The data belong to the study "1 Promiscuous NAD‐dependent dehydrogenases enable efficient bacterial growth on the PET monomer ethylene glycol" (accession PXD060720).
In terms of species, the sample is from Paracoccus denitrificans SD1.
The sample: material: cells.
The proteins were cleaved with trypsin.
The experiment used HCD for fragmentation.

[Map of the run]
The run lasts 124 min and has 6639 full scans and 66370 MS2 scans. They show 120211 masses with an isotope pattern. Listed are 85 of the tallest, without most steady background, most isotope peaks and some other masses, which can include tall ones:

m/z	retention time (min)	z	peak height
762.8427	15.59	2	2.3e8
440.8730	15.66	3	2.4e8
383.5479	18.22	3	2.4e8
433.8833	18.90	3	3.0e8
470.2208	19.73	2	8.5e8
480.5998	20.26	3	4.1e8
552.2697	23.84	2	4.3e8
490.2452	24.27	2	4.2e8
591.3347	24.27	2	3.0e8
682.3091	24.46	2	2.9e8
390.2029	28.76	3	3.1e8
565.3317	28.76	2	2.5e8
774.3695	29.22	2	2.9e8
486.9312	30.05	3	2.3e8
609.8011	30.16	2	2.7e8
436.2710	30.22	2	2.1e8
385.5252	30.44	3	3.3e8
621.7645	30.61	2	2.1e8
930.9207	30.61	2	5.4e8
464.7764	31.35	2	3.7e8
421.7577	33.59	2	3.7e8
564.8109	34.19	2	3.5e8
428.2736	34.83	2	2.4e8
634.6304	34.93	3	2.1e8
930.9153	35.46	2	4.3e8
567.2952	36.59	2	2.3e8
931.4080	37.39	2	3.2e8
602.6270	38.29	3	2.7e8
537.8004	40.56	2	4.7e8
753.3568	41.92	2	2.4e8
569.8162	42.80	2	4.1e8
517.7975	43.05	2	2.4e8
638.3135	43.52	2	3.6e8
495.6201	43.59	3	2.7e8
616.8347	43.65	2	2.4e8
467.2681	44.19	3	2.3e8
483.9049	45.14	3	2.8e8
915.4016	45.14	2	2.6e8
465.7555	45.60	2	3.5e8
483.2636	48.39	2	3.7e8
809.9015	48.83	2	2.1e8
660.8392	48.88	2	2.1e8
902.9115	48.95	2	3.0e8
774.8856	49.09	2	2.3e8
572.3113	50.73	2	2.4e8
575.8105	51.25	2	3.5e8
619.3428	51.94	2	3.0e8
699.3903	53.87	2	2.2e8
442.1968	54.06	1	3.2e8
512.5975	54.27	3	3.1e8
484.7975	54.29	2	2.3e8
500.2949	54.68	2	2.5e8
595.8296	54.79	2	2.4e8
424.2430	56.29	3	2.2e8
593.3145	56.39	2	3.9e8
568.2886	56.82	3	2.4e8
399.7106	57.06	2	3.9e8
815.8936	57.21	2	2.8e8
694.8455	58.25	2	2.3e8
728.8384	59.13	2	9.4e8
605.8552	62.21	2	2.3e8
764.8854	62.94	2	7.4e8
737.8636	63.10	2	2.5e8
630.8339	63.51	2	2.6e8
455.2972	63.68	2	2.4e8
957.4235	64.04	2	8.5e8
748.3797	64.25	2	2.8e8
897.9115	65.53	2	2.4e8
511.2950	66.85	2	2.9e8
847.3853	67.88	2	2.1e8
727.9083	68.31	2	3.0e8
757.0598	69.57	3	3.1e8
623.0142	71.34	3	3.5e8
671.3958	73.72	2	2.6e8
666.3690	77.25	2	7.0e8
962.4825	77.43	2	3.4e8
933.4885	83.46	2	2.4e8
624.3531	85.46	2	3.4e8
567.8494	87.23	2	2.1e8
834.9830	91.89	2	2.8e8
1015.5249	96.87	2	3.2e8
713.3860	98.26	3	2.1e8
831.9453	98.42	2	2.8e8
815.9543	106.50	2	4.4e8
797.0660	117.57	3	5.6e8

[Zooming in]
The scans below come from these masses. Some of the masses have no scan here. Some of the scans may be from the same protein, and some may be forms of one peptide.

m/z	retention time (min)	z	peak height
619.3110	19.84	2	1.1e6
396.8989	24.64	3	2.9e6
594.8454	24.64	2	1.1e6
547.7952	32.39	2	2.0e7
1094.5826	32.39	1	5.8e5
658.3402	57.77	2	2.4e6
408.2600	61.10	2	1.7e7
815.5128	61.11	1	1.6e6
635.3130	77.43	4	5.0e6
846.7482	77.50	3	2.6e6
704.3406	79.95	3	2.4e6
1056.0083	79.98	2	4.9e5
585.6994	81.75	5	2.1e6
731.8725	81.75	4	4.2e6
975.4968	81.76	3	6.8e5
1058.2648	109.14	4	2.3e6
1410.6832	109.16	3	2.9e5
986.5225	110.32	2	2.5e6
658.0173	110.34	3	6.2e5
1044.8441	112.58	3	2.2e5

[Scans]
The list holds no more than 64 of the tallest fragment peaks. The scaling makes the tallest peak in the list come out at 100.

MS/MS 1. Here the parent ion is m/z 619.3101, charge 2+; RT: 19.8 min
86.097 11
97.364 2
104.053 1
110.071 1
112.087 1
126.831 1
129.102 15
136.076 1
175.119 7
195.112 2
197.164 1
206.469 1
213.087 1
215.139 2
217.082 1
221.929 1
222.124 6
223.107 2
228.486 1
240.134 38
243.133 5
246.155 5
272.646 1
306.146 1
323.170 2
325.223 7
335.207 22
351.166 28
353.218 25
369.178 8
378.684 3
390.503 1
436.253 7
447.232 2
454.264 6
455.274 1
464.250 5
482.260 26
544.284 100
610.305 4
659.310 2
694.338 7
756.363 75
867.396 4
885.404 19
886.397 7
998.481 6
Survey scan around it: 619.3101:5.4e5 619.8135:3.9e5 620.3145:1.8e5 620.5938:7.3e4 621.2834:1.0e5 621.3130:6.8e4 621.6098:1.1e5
ID: (pyro)-QKIEPDPSNAR
Assignment confidence: 0.99
Lower-ranked matches: none
Assigned peaks: immonium L/I = 86.10, immonium R-NH3 = 112.09, y1+ = 175.12, int(PD) = 213.09, int(IE-CO) = 215.14, b2-H2O+ = 222.12, b2-NH3+ = 223.11, b2+ = 240.13, int(IE) = 243.13, y2+ = 246.16, y5++ = 272.65, a3+ = 325.22, b3-H2O+ = 335.21, b3+ = 353.22, y7++ = 378.68, y4+ = 447.23, a4+ = 454.26, b4-H2O+ = 464.25, b4+ = 482.26, y5+ = 544.28, prec-H2O++ = 610.31, y6+ = 659.31, b6+ = 694.34, y7+ = 756.36, y8-H2O+ = 867.40, y8+ = 885.40, y9+ = 998.48

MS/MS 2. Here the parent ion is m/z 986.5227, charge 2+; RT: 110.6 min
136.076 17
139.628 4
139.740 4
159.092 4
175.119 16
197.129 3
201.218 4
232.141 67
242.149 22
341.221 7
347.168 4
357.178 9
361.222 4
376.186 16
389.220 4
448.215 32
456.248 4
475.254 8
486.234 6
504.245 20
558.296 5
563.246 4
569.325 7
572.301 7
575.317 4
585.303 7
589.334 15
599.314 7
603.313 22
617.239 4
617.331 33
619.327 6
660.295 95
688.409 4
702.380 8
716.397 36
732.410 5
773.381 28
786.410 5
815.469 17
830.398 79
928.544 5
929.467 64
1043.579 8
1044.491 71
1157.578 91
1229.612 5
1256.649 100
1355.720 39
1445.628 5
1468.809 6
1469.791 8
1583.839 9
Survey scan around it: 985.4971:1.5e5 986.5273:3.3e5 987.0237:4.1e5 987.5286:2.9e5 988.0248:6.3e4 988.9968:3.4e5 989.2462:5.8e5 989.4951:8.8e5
ID: GAIFDLVVLDVGLPDTDGR
Assignment confidence: 0.99
Lower-ranked matches: none
Assigned peaks: y1+ = 175.12, y2+ = 232.14, b3+ = 242.15, y3+ = 347.17, a4+ = 361.22, int(IFD) = 376.19, b4+ = 389.22, y4+ = 448.22, int(FDLV) = 475.25, b5-H2O+ = 486.23, b5+ = 504.25, y5+ = 563.25, a6+ = 589.33, b6-H2O+ = 599.31, b6+ = 617.33, y6+ = 660.30, b7+ = 716.40, y7+ = 773.38, b8+ = 815.47, y8+ = 830.40, b9+ = 928.54, y9+ = 929.47, b10+ = 1043.58, y10+ = 1044.49, y11+ = 1157.58, y12+ = 1256.65, y13+ = 1355.72, y14+ = 1468.81, y15+ = 1583.84

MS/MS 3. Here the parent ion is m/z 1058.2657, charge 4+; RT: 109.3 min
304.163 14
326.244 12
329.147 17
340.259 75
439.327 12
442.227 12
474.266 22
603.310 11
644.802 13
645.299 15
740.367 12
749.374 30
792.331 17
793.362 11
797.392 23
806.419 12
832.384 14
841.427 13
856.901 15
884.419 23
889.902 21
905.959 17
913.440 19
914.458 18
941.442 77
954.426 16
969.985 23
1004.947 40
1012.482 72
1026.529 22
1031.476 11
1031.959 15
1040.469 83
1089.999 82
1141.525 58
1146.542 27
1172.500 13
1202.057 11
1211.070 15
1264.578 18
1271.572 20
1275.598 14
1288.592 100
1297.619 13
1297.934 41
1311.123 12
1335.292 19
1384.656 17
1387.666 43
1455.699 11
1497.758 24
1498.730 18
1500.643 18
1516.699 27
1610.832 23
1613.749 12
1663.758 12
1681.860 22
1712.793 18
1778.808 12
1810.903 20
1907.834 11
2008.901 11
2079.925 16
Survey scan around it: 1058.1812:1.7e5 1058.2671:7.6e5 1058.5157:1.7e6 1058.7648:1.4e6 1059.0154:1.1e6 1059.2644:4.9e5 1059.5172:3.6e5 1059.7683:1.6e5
ID: ILLVDDEDDLREALAEQLVATEDFEVFEAGSGHEAVER
Assignment confidence: 0.99
Lower-ranked matches: none
Assigned peaks: y2+ = 304.16, int(LLV) = 326.24, int(AEQ) = 329.15, b3+ = 340.26, b4+ = 439.33, int(LAEQ) = 442.23, y4+ = 474.27, y5+ = 603.31, y12++ = 644.80, y12++ isotope = 645.30, y6+ = 740.37, b13++ = 749.37, y7+ = 797.39, y15++ = 832.38, b15++ = 841.43, y8+ = 884.42, y16++ = 889.90, b16++ = 905.96, b8+ = 913.44, y9+ = 941.44, y17++ = 954.43, b17++ = 969.99, y18++ = 1004.95, y10+ = 1012.48, b18++ = 1026.53, y19-NH3++ = 1031.96, y19++ = 1040.47, y20++ = 1090.00, y11+ = 1141.53, y21++ = 1146.54, y22-NH3++ = 1202.06, y34+++ = 1264.58, y12-NH3+ = 1271.57, y12+ = 1288.59, y36+++ = 1335.29, y13+ = 1387.67, b13+ = 1497.76, y14+ = 1516.70, b14+ = 1610.83, y15+ = 1663.76, b15+ = 1681.86, y16+ = 1778.81, b16+ = 1810.90, y17+ = 1907.83, y18+ = 2008.90, y19+ = 2079.93

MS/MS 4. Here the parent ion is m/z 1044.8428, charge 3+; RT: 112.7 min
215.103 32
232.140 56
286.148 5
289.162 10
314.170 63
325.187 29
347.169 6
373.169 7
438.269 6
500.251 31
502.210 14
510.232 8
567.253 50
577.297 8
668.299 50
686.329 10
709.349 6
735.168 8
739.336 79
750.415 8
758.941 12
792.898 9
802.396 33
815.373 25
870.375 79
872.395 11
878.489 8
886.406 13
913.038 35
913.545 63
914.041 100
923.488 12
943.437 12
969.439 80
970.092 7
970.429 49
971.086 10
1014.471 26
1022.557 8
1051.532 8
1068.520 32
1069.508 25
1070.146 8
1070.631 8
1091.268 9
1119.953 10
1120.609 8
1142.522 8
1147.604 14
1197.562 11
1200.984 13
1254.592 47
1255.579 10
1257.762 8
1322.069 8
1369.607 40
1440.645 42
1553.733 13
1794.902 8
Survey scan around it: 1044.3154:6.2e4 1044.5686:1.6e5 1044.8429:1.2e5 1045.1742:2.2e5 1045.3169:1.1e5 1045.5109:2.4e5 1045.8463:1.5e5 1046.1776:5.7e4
ID: no reliable match

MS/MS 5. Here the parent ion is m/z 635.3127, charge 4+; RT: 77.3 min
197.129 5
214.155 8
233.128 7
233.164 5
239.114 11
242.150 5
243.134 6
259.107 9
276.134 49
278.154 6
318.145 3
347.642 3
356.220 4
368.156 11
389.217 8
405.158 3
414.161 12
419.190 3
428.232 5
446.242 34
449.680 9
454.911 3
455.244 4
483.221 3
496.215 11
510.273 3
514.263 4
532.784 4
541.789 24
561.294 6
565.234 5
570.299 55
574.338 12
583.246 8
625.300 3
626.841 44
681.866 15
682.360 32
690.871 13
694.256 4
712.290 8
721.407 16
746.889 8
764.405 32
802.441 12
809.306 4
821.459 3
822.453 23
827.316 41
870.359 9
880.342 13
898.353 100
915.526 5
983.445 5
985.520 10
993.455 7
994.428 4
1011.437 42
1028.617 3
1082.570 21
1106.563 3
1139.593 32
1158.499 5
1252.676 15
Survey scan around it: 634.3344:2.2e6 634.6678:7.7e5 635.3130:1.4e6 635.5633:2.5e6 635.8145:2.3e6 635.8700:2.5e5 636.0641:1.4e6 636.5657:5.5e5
ID: THEQSEDAIFQLGPYTFKPAMK
Assignment confidence: 0.99
Lower-ranked matches: none
Assigned peaks: int(QL-CO) = 214.16, b2+ = 239.11, int(QL) = 242.15, int(FQ) = 276.13, y2+ = 278.15, int(GPY) = 318.15, b6-H2O++ = 347.64, b3+ = 368.16, int(IFQ) = 389.22, b7-H2O++ = 405.16, b7++ = 414.16, int(GPYT) = 419.19, y4-H2O+ = 428.23, y4+ = 446.24, b8++ = 449.68, b4+ = 496.22, y9-H2O++ = 532.78, y9++ = 541.79, y10-H2O++ = 561.29, b5-H2O+ = 565.23, y10++ = 570.30, y5+ = 574.34, b5+ = 583.25, y11++ = 626.84, y12-H2O++ = 681.87, y12-NH3++ = 682.36, y12++ = 690.87, b6+ = 712.29, y6+ = 721.41, y13++ = 764.41, b7-H2O+ = 809.31, y7+ = 822.45, b7+ = 827.32, a8+ = 870.36, b8-H2O+ = 880.34, b8+ = 898.35, a9+ = 983.45, y8+ = 985.52, b9+ = 1011.44, y9+ = 1082.57, y10+ = 1139.59, b10+ = 1158.50, y11+ = 1252.68

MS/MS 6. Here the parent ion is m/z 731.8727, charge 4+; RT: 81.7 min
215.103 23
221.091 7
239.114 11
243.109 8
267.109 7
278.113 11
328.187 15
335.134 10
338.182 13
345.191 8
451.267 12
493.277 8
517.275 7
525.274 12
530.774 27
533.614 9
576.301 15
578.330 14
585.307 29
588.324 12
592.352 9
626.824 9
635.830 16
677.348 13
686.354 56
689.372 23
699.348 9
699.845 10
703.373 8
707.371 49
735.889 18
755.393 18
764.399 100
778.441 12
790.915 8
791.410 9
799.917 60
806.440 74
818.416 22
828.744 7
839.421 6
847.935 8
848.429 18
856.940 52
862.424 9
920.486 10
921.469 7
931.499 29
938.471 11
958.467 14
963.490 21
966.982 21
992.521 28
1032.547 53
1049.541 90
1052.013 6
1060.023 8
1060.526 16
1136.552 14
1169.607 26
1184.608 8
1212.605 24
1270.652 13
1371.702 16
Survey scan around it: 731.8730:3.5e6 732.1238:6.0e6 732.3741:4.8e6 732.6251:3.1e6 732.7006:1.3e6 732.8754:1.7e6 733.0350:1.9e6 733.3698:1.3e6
ID: DVLLHEVWGYNAGVTTHTLETHIYR
Assignment confidence: 0.99
Lower-ranked matches: none
Assigned peaks: b2+ = 215.10, int(GY) = 221.09, int(TH) = 239.11, int(NAG) = 243.11, int(HE) = 267.11, int(YN) = 278.11, b3+ = 328.19, int(GYN) = 335.13, y2+ = 338.18, y5++ = 345.19, y3+ = 451.27, int(LLHE) = 493.28, b9++ = 525.27, y14+++ = 533.61, y9-H2O++ = 576.30, b5+ = 578.33, y9++ = 585.31, y4+ = 588.32, y10-H2O++ = 626.82, y10++ = 635.83, y11-H2O++ = 677.35, y11++ = 686.35, y5+ = 689.37, b12++ = 699.35, b12++ isotope = 699.85, b6+ = 707.37, y12++ = 735.89, y13-H2O++ = 755.39, y13++ = 764.40, a7+ = 778.44, y14-H2O++ = 790.92, y14-NH3++ = 791.41, y14++ = 799.92, b7+ = 806.44, y6+ = 818.42, y21+++ = 828.74, y15-H2O++ = 847.94, y15-NH3++ = 848.43, y15++ = 856.94, y7+ = 931.50, y16++ = 938.47, y17-NH3++ = 958.47, y17++ = 966.98, b8+ = 992.52, y8+ = 1032.55, b9+ = 1049.54, y18++ = 1060.02, y18++ isotope = 1060.53, y9+ = 1169.61, a10+ = 1184.61, b10+ = 1212.61, y10+ = 1270.65, y11+ = 1371.70
Probably co-isolated: SNFLLHYNFPPYSVGEVGR/3 at m/z 732.70, with y5+ = 517.28, y7+ = 703.37, y9+ = 963.49, b9+ = 1136.55

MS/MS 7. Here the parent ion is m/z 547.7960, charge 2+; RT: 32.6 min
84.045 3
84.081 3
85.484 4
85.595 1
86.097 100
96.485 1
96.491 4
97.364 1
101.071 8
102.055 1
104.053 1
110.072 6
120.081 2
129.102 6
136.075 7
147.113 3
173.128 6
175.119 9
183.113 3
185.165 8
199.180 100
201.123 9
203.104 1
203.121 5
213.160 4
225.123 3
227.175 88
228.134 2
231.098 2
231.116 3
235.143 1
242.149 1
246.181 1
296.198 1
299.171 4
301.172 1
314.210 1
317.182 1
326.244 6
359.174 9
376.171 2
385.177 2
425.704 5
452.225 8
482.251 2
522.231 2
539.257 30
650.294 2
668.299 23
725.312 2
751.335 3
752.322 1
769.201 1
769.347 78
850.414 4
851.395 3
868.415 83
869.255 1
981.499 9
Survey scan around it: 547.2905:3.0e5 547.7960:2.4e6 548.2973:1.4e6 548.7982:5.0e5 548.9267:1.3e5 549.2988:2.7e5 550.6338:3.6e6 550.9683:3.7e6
ID: LLVTESGGYR
Assignment confidence: 0.99
Lower-ranked matches: none
Assigned peaks: immonium E-H2O = 84.05, immonium L/I = 86.10, immonium E = 102.06, immonium Y = 136.08, int(VT-CO) = 173.13, y1+ = 175.12, int(VT-H2O) = 183.11, int(LV-CO) = 185.17, a2+ = 199.18, int(VT) = 201.12, int(TE-CO) = 203.10, int(LV) = 213.16, b2+ = 227.18, int(TE) = 231.10, b3+ = 326.24, y7-H2O++ = 376.17, y7++ = 385.18, y8-H2O++ = 425.70, y4+ = 452.23, y9-H2O++ = 482.25, y5-NH3+ = 522.23, y5+ = 539.26, y6-H2O+ = 650.29, y6+ = 668.30, y7-H2O+ = 751.34, y7-NH3+ = 752.32, y7+ = 769.35, y8-NH3+ = 851.40, y8+ = 868.42, y9+ = 981.50

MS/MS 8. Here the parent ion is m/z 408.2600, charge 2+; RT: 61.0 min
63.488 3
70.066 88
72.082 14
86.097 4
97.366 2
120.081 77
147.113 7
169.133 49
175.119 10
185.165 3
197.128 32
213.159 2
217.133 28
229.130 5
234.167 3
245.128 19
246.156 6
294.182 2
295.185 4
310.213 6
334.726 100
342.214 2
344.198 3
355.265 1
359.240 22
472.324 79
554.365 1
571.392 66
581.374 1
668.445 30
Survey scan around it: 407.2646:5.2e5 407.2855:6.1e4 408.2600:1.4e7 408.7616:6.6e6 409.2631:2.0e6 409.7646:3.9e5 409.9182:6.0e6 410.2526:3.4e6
ID: FPVLLAR
Assignment confidence: 0.99
Lower-ranked matches: none
Assigned peaks: immonium P = 70.07, immonium V = 72.08, immonium L/I = 86.10, immonium F = 120.08, int(PV-CO) = 169.13, y1+ = 175.12, int(VL-CO) = 185.17, int(PV) = 197.13, int(VL) = 213.16, a2+ = 217.13, y2-NH3+ = 229.13, b2+ = 245.13, y2+ = 246.16, int(PVL) = 310.21, y6++ = 334.73, y3-NH3+ = 342.21, b3+ = 344.20, y3+ = 359.24, y4+ = 472.32, y5-NH3+ = 554.37, y5+ = 571.39, y6+ = 668.45

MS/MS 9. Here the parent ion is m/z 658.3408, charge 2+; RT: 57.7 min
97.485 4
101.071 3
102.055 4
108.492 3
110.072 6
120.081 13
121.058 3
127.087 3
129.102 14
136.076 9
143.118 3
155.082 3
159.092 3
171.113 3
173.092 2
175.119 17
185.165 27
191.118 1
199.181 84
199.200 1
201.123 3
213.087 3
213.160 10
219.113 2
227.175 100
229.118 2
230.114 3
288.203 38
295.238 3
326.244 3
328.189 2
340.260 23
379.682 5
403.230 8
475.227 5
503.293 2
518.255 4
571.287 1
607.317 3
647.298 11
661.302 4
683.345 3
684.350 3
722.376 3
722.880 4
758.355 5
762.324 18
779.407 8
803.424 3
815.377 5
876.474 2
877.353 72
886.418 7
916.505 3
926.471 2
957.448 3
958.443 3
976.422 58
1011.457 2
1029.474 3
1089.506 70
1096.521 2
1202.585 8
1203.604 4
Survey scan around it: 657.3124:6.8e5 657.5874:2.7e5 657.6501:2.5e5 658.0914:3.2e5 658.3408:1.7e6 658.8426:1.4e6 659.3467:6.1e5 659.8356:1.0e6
ID: ILLVDDEDDLR
Assignment confidence: 0.99
Lower-ranked matches: none
Assigned peaks: immonium E = 102.06, y1+ = 175.12, int(LV-CO) = 185.17, a2+ = 199.18, int(DL-CO) = 201.12, int(LV) = 213.16, b2+ = 227.18, int(DL) = 229.12, y2+ = 288.20, int(LLV) = 326.24, int(LVD) = 328.19, b3+ = 340.26, y3+ = 403.23, y4+ = 518.26, y5+ = 647.30, y6+ = 762.32, y7+ = 877.35, y8+ = 976.42, y9+ = 1089.51, y10+ = 1202.59

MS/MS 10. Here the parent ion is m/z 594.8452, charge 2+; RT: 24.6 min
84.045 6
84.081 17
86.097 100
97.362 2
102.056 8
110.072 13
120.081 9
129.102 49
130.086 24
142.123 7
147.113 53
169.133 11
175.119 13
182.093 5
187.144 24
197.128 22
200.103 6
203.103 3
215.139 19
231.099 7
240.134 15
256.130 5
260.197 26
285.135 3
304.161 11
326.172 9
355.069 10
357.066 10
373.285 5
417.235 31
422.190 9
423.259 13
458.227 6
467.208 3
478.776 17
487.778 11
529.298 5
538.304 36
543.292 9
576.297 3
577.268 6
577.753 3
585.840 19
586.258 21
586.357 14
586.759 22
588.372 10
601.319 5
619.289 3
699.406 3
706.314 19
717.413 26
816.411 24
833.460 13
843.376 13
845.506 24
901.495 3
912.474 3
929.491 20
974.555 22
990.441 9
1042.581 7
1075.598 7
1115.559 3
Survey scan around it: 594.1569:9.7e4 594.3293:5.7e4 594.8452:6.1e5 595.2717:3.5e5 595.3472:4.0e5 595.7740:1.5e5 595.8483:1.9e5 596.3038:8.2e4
ID: LTEKETNILK
Assignment confidence: 0.99
Lower-ranked matches: none
Assigned peaks: immonium E-H2O = 84.05, immonium K-NH3 = 84.08, immonium L/I = 86.10, immonium E = 102.06, y1-H2O+ = 129.10, y1-NH3+ = 130.09, y1+ = 147.11, a2+ = 187.14, b2-H2O+ = 197.13, int(TE-CO) = 203.10, b2+ = 215.14, int(TE) = 231.10, y2+ = 260.20, b3-H2O+ = 326.17, y3+ = 373.29, y7++ = 423.26, int(ETNI) = 458.23, y8-H2O++ = 478.78, y8++ = 487.78, y9-H2O++ = 529.30, y9++ = 538.30, prec-H2O++ = 585.84, y5+ = 588.37, b5+ = 601.32, y6-H2O+ = 699.41, y6+ = 717.41, b7+ = 816.41, y7+ = 845.51, a8+ = 901.50, b8-NH3+ = 912.47, b8+ = 929.49, y8+ = 974.56, b9+ = 1042.58, y9+ = 1075.60

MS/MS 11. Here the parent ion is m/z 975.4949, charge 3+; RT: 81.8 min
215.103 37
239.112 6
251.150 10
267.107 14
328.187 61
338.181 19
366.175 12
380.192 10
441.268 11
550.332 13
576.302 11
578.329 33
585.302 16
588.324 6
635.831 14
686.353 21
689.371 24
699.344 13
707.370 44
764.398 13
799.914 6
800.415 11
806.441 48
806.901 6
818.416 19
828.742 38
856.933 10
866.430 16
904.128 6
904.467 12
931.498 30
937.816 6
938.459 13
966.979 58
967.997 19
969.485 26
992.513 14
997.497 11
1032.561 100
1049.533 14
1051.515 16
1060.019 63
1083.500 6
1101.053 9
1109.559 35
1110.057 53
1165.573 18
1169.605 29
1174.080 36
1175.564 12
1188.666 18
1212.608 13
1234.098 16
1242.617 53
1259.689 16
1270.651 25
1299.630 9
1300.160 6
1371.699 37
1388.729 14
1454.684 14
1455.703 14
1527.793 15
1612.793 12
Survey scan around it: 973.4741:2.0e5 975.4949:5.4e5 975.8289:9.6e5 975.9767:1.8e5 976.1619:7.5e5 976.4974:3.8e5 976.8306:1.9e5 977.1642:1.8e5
Same neutral mass as scan 6, in a different charge state and at about the same time. Recurring here: that scan's y11+, y11++, y13++, y14++, y15++, y16++, y17++ and y18++.
ID: DVLLHEVWGYNAGVTTHTLETHIYR
Assignment confidence: 0.99
Lower-ranked matches: none
Assigned peaks: b2+ = 215.10, int(TH) = 239.11, int(LH) = 251.15, int(HE) = 267.11, b3+ = 328.19, y2+ = 338.18, int(HEV) = 366.18, int(LHE) = 380.19, b4+ = 441.27, a5+ = 550.33, y9-H2O++ = 576.30, b5+ = 578.33, y9++ = 585.30, y4+ = 588.32, y10++ = 635.83, y11++ = 686.35, y5+ = 689.37, b12++ = 699.34, b6+ = 707.37, y13++ = 764.40, y14++ = 799.91, y6-H2O+ = 800.42, b7+ = 806.44, y6+ = 818.42, y15++ = 856.93, y22+++ = 866.43, y23+++ = 904.13, y23+++ isotope = 904.47, y7+ = 931.50, y16++ = 938.46, y17++ = 966.98, prec-H2O+++ = 969.49, b8+ = 992.51, b18++ = 997.50, b9+ = 1049.53, y18-NH3++ = 1051.52, y18++ = 1060.02, y19-NH3++ = 1101.05, y19++ = 1109.56, y19++ isotope = 1110.06, y20-NH3++ = 1165.57, y9+ = 1169.61, y20++ = 1174.08, b10+ = 1212.61, y21-NH3++ = 1234.10, y21++ = 1242.62, y10+ = 1270.65, y11+ = 1371.70, b13+ = 1454.68, y13+ = 1527.79

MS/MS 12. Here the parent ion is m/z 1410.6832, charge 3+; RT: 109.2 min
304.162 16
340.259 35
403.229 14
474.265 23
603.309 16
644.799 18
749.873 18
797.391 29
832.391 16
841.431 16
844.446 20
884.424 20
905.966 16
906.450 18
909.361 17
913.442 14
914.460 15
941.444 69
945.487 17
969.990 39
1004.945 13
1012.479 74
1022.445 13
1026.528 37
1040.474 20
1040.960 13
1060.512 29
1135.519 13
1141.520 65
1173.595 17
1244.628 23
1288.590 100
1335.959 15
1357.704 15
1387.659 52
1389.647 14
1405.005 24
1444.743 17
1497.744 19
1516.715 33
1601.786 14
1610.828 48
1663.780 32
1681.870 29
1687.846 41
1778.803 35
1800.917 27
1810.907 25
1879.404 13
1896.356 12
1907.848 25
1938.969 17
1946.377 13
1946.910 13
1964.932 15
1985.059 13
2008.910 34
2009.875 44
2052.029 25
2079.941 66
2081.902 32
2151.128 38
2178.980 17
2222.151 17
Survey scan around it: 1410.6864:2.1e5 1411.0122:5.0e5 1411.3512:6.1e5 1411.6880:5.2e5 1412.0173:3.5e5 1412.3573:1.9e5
Same neutral mass as scan 3, in a different charge state and at about the same time. Recurring here: scan 3's y15+, y15++, y16+, y17+, y18+, y18++, y19+ and y19++.
ID: ILLVDDEDDLREALAEQLVATEDFEVFEAGSGHEAVER
Assignment confidence: 0.99
Lower-ranked matches: none
Assigned peaks: y2+ = 304.16, b3+ = 340.26, y3+ = 403.23, y4+ = 474.27, y5+ = 603.31, y12++ = 644.80, y7+ = 797.39, y15++ = 832.39, b15++ = 841.43, y8+ = 884.42, b16++ = 905.97, b8+ = 913.44, y9+ = 941.44, b17++ = 969.99, y18++ = 1004.95, y10+ = 1012.48, b18++ = 1026.53, y19++ = 1040.47, y11+ = 1141.52, y12+ = 1288.59, y13+ = 1387.66, prec-NH3+++ = 1405.01, b13+ = 1497.74, y14+ = 1516.72, y29++ = 1601.79, b14+ = 1610.83, y15+ = 1663.78, b15+ = 1681.87, y16+ = 1778.80, b16+ = 1810.91, y34++ = 1896.36, y17+ = 1907.85, b17+ = 1938.97, y18+ = 2008.91, b18+ = 2052.03, y19+ = 2079.94, b19+ = 2151.13, y20+ = 2178.98, b20+ = 2222.15

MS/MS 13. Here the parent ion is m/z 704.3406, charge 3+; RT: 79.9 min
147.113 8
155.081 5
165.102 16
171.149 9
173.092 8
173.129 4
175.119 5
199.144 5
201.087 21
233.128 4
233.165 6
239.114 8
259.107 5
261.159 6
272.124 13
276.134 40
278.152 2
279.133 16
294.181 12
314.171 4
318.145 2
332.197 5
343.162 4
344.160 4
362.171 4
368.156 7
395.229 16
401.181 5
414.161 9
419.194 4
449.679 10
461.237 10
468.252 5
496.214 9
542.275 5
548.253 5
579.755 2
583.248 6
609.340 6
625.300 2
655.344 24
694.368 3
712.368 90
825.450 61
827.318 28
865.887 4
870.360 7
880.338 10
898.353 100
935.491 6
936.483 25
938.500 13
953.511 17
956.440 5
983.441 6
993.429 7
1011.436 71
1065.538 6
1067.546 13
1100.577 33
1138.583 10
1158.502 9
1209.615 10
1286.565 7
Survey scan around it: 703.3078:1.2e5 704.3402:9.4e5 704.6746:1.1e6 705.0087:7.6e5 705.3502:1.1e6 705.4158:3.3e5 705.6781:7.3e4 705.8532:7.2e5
Relative to scan 5, the neutral mass is about 427.22 Da lighter. Recurring here: scan 5's b4+, b5+, b7+, b7++, b8+, b8++, b9+ and b10+. Shifted by that mass: scan 5's y5+ to 147.11 (y1+ here), y6+ to 294.18 (y2+ here), y7+ to 395.23 (y3+ here), y9+ to 655.34 (y5+ here), y10+ to 712.37 (y6+ here).
ID: THEQSEDAIFQLGPYTFK
Assignment confidence: 0.99
Lower-ranked matches: none
Assigned peaks: y1+ = 147.11, int(GP) = 155.08, int(IF-CO) = 233.17, b2+ = 239.11, int(IF) = 261.16, int(FQ) = 276.13, y2+ = 294.18, int(GPY) = 318.15, int(AIF) = 332.20, int(PYT-H2O) = 344.16, int(PYT) = 362.17, b3+ = 368.16, y3+ = 395.23, b7++ = 414.16, int(GPYT) = 419.19, b8++ = 449.68, y8-H2O++ = 468.25, b4+ = 496.21, y9-NH3++ = 542.28, b10++ = 579.76, b5+ = 583.25, y5+ = 655.34, y6+ = 712.37, y7+ = 825.45, b7+ = 827.32, a8+ = 870.36, b8-H2O+ = 880.34, b8+ = 898.35, y8-H2O+ = 935.49, y8-NH3+ = 936.48, y8+ = 953.51, a9+ = 983.44, b9-H2O+ = 993.43, b9+ = 1011.44, y9+ = 1100.58, b10+ = 1158.50, b11+ = 1286.57

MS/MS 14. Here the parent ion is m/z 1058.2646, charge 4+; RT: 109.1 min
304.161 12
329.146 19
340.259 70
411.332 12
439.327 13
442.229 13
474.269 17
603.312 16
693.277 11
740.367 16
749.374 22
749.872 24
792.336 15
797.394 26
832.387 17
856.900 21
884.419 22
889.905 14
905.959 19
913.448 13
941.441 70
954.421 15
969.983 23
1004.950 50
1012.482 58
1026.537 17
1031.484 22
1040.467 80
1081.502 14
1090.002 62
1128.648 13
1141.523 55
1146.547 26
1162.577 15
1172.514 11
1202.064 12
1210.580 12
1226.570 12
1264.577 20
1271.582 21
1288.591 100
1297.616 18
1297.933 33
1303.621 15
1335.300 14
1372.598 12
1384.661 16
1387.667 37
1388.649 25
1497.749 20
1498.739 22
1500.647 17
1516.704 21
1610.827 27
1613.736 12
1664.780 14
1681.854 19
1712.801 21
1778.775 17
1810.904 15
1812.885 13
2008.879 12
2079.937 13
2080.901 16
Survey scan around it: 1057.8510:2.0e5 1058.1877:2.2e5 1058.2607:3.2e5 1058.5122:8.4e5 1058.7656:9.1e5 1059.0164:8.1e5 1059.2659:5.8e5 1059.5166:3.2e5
The same neutral mass as scan 12, in a different charge state and at about the same time. The peaks in common include that scan's y13+, y14+, y15++, y16+, y18+, y18++, y19+ and y19++.
ID: ILLVDDEDDLREALAEQLVATEDFEVFEAGSGHEAVER
Assignment confidence: 0.99
Lower-ranked matches: none
Assigned peaks: y2+ = 304.16, int(AEQ) = 329.15, b3+ = 340.26, a4+ = 411.33, b4+ = 439.33, int(LAEQ) = 442.23, y4+ = 474.27, y5+ = 603.31, y6+ = 740.37, b13++ = 749.37, b13++ isotope = 749.87, y7+ = 797.39, y15++ = 832.39, y8+ = 884.42, y16++ = 889.91, b16++ = 905.96, b8+ = 913.45, y9+ = 941.44, y17++ = 954.42, b17++ = 969.98, y18++ = 1004.95, y10+ = 1012.48, b18++ = 1026.54, y19++ = 1040.47, y20-NH3++ = 1081.50, y20++ = 1090.00, y11+ = 1141.52, y21++ = 1146.55, y22-NH3++ = 1202.06, y22++ = 1210.58, y34+++ = 1264.58, y12-NH3+ = 1271.58, y12+ = 1288.59, y35+++ = 1297.62, y36+++ = 1335.30, y13+ = 1387.67, b13+ = 1497.75, y14+ = 1516.70, b14+ = 1610.83, b30-H2O++ = 1664.78, b15+ = 1681.85, y16+ = 1778.78, b16+ = 1810.90, y18+ = 2008.88, y19+ = 2079.94

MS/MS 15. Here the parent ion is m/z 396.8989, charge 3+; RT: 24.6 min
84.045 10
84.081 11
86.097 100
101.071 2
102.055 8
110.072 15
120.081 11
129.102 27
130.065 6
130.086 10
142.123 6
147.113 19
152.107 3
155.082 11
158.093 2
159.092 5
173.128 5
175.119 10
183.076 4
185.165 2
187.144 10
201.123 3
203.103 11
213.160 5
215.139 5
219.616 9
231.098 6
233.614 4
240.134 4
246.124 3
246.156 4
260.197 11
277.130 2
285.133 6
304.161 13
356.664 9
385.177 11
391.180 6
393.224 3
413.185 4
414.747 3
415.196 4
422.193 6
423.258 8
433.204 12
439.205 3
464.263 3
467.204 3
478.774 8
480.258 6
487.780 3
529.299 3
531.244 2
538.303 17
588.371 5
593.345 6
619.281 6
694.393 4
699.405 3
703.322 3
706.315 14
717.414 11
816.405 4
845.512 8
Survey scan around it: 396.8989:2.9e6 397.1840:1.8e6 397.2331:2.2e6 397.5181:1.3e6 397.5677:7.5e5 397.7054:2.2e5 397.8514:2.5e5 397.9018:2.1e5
The same neutral mass as scan 10, at another charge and at about the same time. Shared peaks include scan 10's y1+, y2+, y5+, y6+, y7+, y7++, y8++ and y9++.
ID: LTEKETNILK
Assignment confidence: 0.99
Lower-ranked matches: none
Assigned peaks: immonium E-H2O = 84.05, immonium K-NH3 = 84.08, immonium L/I = 86.10, immonium E = 102.06, y1-H2O+ = 129.10, y1-NH3+ = 130.09, y1+ = 147.11, y3++ = 187.14, int(TE-CO) = 203.10, b2+ = 215.14, int(TE) = 231.10, y2+ = 260.20, y7-NH3++ = 414.75, y7++ = 423.26, y8-H2O++ = 478.77, y8++ = 487.78, y9-H2O++ = 529.30, y9++ = 538.30, y5+ = 588.37, y6-H2O+ = 699.41, y6+ = 717.41, b7+ = 816.41, y7+ = 845.51

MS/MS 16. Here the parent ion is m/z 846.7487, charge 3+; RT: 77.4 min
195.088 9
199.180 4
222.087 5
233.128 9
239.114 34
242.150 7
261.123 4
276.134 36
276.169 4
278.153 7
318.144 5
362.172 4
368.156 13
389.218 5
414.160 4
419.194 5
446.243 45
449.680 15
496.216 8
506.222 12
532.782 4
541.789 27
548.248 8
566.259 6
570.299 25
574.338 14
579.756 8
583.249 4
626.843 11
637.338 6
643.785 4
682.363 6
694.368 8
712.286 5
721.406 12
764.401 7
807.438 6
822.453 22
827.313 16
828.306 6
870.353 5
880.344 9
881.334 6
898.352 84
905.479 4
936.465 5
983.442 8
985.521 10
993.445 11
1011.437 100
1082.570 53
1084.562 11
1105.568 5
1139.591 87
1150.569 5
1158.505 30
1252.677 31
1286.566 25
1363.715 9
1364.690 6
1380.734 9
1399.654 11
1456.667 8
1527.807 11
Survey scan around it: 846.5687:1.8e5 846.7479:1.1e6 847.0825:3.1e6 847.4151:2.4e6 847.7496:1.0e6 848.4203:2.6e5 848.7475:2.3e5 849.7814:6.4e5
The same neutral mass as scan 5, in a different charge state and at about the same time. The peaks in common include scan 5's y8+, y9+, y9++, y10+, y10++, y11+, y11++ and y13++.
ID: THEQSEDAIFQLGPYTFKPAMK
Assignment confidence: 0.99
Lower-ranked matches: none
Assigned peaks: b2+ = 239.11, int(QL) = 242.15, y2-NH3+ = 261.12, int(FQ) = 276.13, int(FK) = 276.17, y2+ = 278.15, int(GPY) = 318.14, int(PYT) = 362.17, b3+ = 368.16, int(IFQ) = 389.22, b7++ = 414.16, int(GPYT) = 419.19, y4+ = 446.24, b8++ = 449.68, b4+ = 496.22, b9++ = 506.22, y9-H2O++ = 532.78, y9++ = 541.79, y10++ = 570.30, y5+ = 574.34, b10++ = 579.76, b5+ = 583.25, y11++ = 626.84, int(PYTFK) = 637.34, b11++ = 643.79, y12-NH3++ = 682.36, b6+ = 712.29, y6+ = 721.41, y13++ = 764.40, y7+ = 822.45, b7+ = 827.31, a8+ = 870.35, b8-H2O+ = 880.34, b8-NH3+ = 881.33, b8+ = 898.35, a9+ = 983.44, y8+ = 985.52, b9+ = 1011.44, y9+ = 1082.57, y10+ = 1139.59, y20++ = 1150.57, b10+ = 1158.51, y11+ = 1252.68, b11+ = 1286.57, y12-NH3+ = 1363.72, y12+ = 1380.73, b12+ = 1399.65, b13+ = 1456.67, y13+ = 1527.81

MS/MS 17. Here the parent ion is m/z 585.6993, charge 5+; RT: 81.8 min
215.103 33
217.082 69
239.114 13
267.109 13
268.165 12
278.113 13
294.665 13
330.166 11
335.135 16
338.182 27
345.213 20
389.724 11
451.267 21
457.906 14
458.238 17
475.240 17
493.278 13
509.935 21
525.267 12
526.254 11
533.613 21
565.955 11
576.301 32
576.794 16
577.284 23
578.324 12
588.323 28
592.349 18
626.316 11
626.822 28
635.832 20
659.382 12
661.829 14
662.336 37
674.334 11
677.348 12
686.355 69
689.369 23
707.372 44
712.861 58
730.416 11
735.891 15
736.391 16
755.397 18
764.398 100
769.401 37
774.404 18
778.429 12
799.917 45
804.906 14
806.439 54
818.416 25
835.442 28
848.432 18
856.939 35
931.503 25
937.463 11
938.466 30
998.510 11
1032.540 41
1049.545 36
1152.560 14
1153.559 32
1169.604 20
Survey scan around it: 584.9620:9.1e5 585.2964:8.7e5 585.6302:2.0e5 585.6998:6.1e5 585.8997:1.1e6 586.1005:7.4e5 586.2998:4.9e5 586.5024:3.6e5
Same neutral mass as scan 6, at another charge and at about the same time. Recurring here: scan 6's y10++, y11++, y12++, y13++, y14++, y14+++, y15++ and y16++.
ID: DVLLHEVWGYNAGVTTHTLETHIYR
Assignment confidence: 0.99
Lower-ranked matches: none
Assigned peaks: b2+ = 215.10, int(TH) = 239.11, int(HE) = 267.11, int(YN) = 278.11, y4++ = 294.67, int(GYN) = 335.14, y2+ = 338.18, y3+ = 451.27, y11+++ = 457.91, y11+++ isotope = 458.24, int(LLHE) = 493.28, y13+++ = 509.94, b9++ = 525.27, y14+++ = 533.61, y9-H2O++ = 576.30, y9-NH3++ = 576.79, b5+ = 578.32, y4+ = 588.32, y10-H2O++ = 626.82, y10++ = 635.83, y11-H2O++ = 677.35, y11++ = 686.36, y5+ = 689.37, b6+ = 707.37, y12++ = 735.89, y12++ isotope = 736.39, y13-H2O++ = 755.40, y13++ = 764.40, y14++ = 799.92, b7+ = 806.44, y6+ = 818.42, y15-NH3++ = 848.43, y15++ = 856.94, y7+ = 931.50, y16++ = 938.47, y8+ = 1032.54, b9+ = 1049.55, y9+ = 1169.60
Probably co-isolated: SELTAVSQYWLHYR/3 at m/z 584.96, with b2+ = 217.08, b3+ = 330.17, y3+ = 475.24, y5+ = 774.40, y6+ = 937.46, y8+ = 1152.56

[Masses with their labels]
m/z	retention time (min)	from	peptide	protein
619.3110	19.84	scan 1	(pyro)-QKIEPDPSNAR	Two component transcriptional regulator, winged helix family (A1B4M0)
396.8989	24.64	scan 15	LTEKETNILK	Two component transcriptional regulator, winged helix family (A1B4M0)
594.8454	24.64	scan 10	LTEKETNILK	Two component transcriptional regulator, winged helix family (A1B4M0)
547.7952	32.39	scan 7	LLVTESGGYR	Two component transcriptional regulator, winged helix family (A1B4M0)
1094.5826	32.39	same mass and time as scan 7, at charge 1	LLVTESGGYR	Two component transcriptional regulator, winged helix family (A1B4M0)
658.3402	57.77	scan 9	ILLVDDEDDLR	Two component transcriptional regulator, winged helix family (A1B4M0)
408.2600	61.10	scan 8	FPVLLAR	Two component transcriptional regulator, winged helix family (A1B4M0)
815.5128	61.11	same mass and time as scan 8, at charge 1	FPVLLAR	Two component transcriptional regulator, winged helix family (A1B4M0)
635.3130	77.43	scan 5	THEQSEDAIFQLGPYTFKPAMK	Two component transcriptional regulator, winged helix family (A1B4M0)
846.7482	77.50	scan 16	THEQSEDAIFQLGPYTFKPAMK	Two component transcriptional regulator, winged helix family (A1B4M0)
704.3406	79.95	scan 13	THEQSEDAIFQLGPYTFK	Two component transcriptional regulator, winged helix family (A1B4M0)
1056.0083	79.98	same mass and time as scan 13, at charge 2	THEQSEDAIFQLGPYTFK	Two component transcriptional regulator, winged helix family (A1B4M0)
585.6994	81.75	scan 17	DVLLHEVWGYNAGVTTHTLETHIYR	Two component transcriptional regulator, winged helix family (A1B4M0)
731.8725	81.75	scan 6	DVLLHEVWGYNAGVTTHTLETHIYR	Two component transcriptional regulator, winged helix family (A1B4M0)
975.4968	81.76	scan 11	DVLLHEVWGYNAGVTTHTLETHIYR	Two component transcriptional regulator, winged helix family (A1B4M0)
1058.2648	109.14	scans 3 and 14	ILLVDDEDDLREALAEQLVATEDFEVFEAGSGHEAVER	Two component transcriptional regulator, winged helix family (A1B4M0)
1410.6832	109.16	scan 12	ILLVDDEDDLREALAEQLVATEDFEVFEAGSGHEAVER	Two component transcriptional regulator, winged helix family (A1B4M0)
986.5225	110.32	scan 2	GAIFDLVVLDVGLPDTDGR	Two component transcriptional regulator, winged helix family (A1B4M0)
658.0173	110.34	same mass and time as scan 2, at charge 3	GAIFDLVVLDVGLPDTDGR	Two component transcriptional regulator, winged helix family (A1B4M0)
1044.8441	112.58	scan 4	unknown	-

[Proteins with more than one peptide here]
- Scans 1, 2, 3, 5, 6, 7, 8, 9, 10, 11, 12, 13, 14, 15, 16 and 17: 10 peptides of Two component transcriptional regulator, winged helix family (Pden_2374, A1B4M0). These scans cover residues 7-44, 47-65, 110-116, 123-144, 156-165, 178-202 and 205-225 of its 228 residues.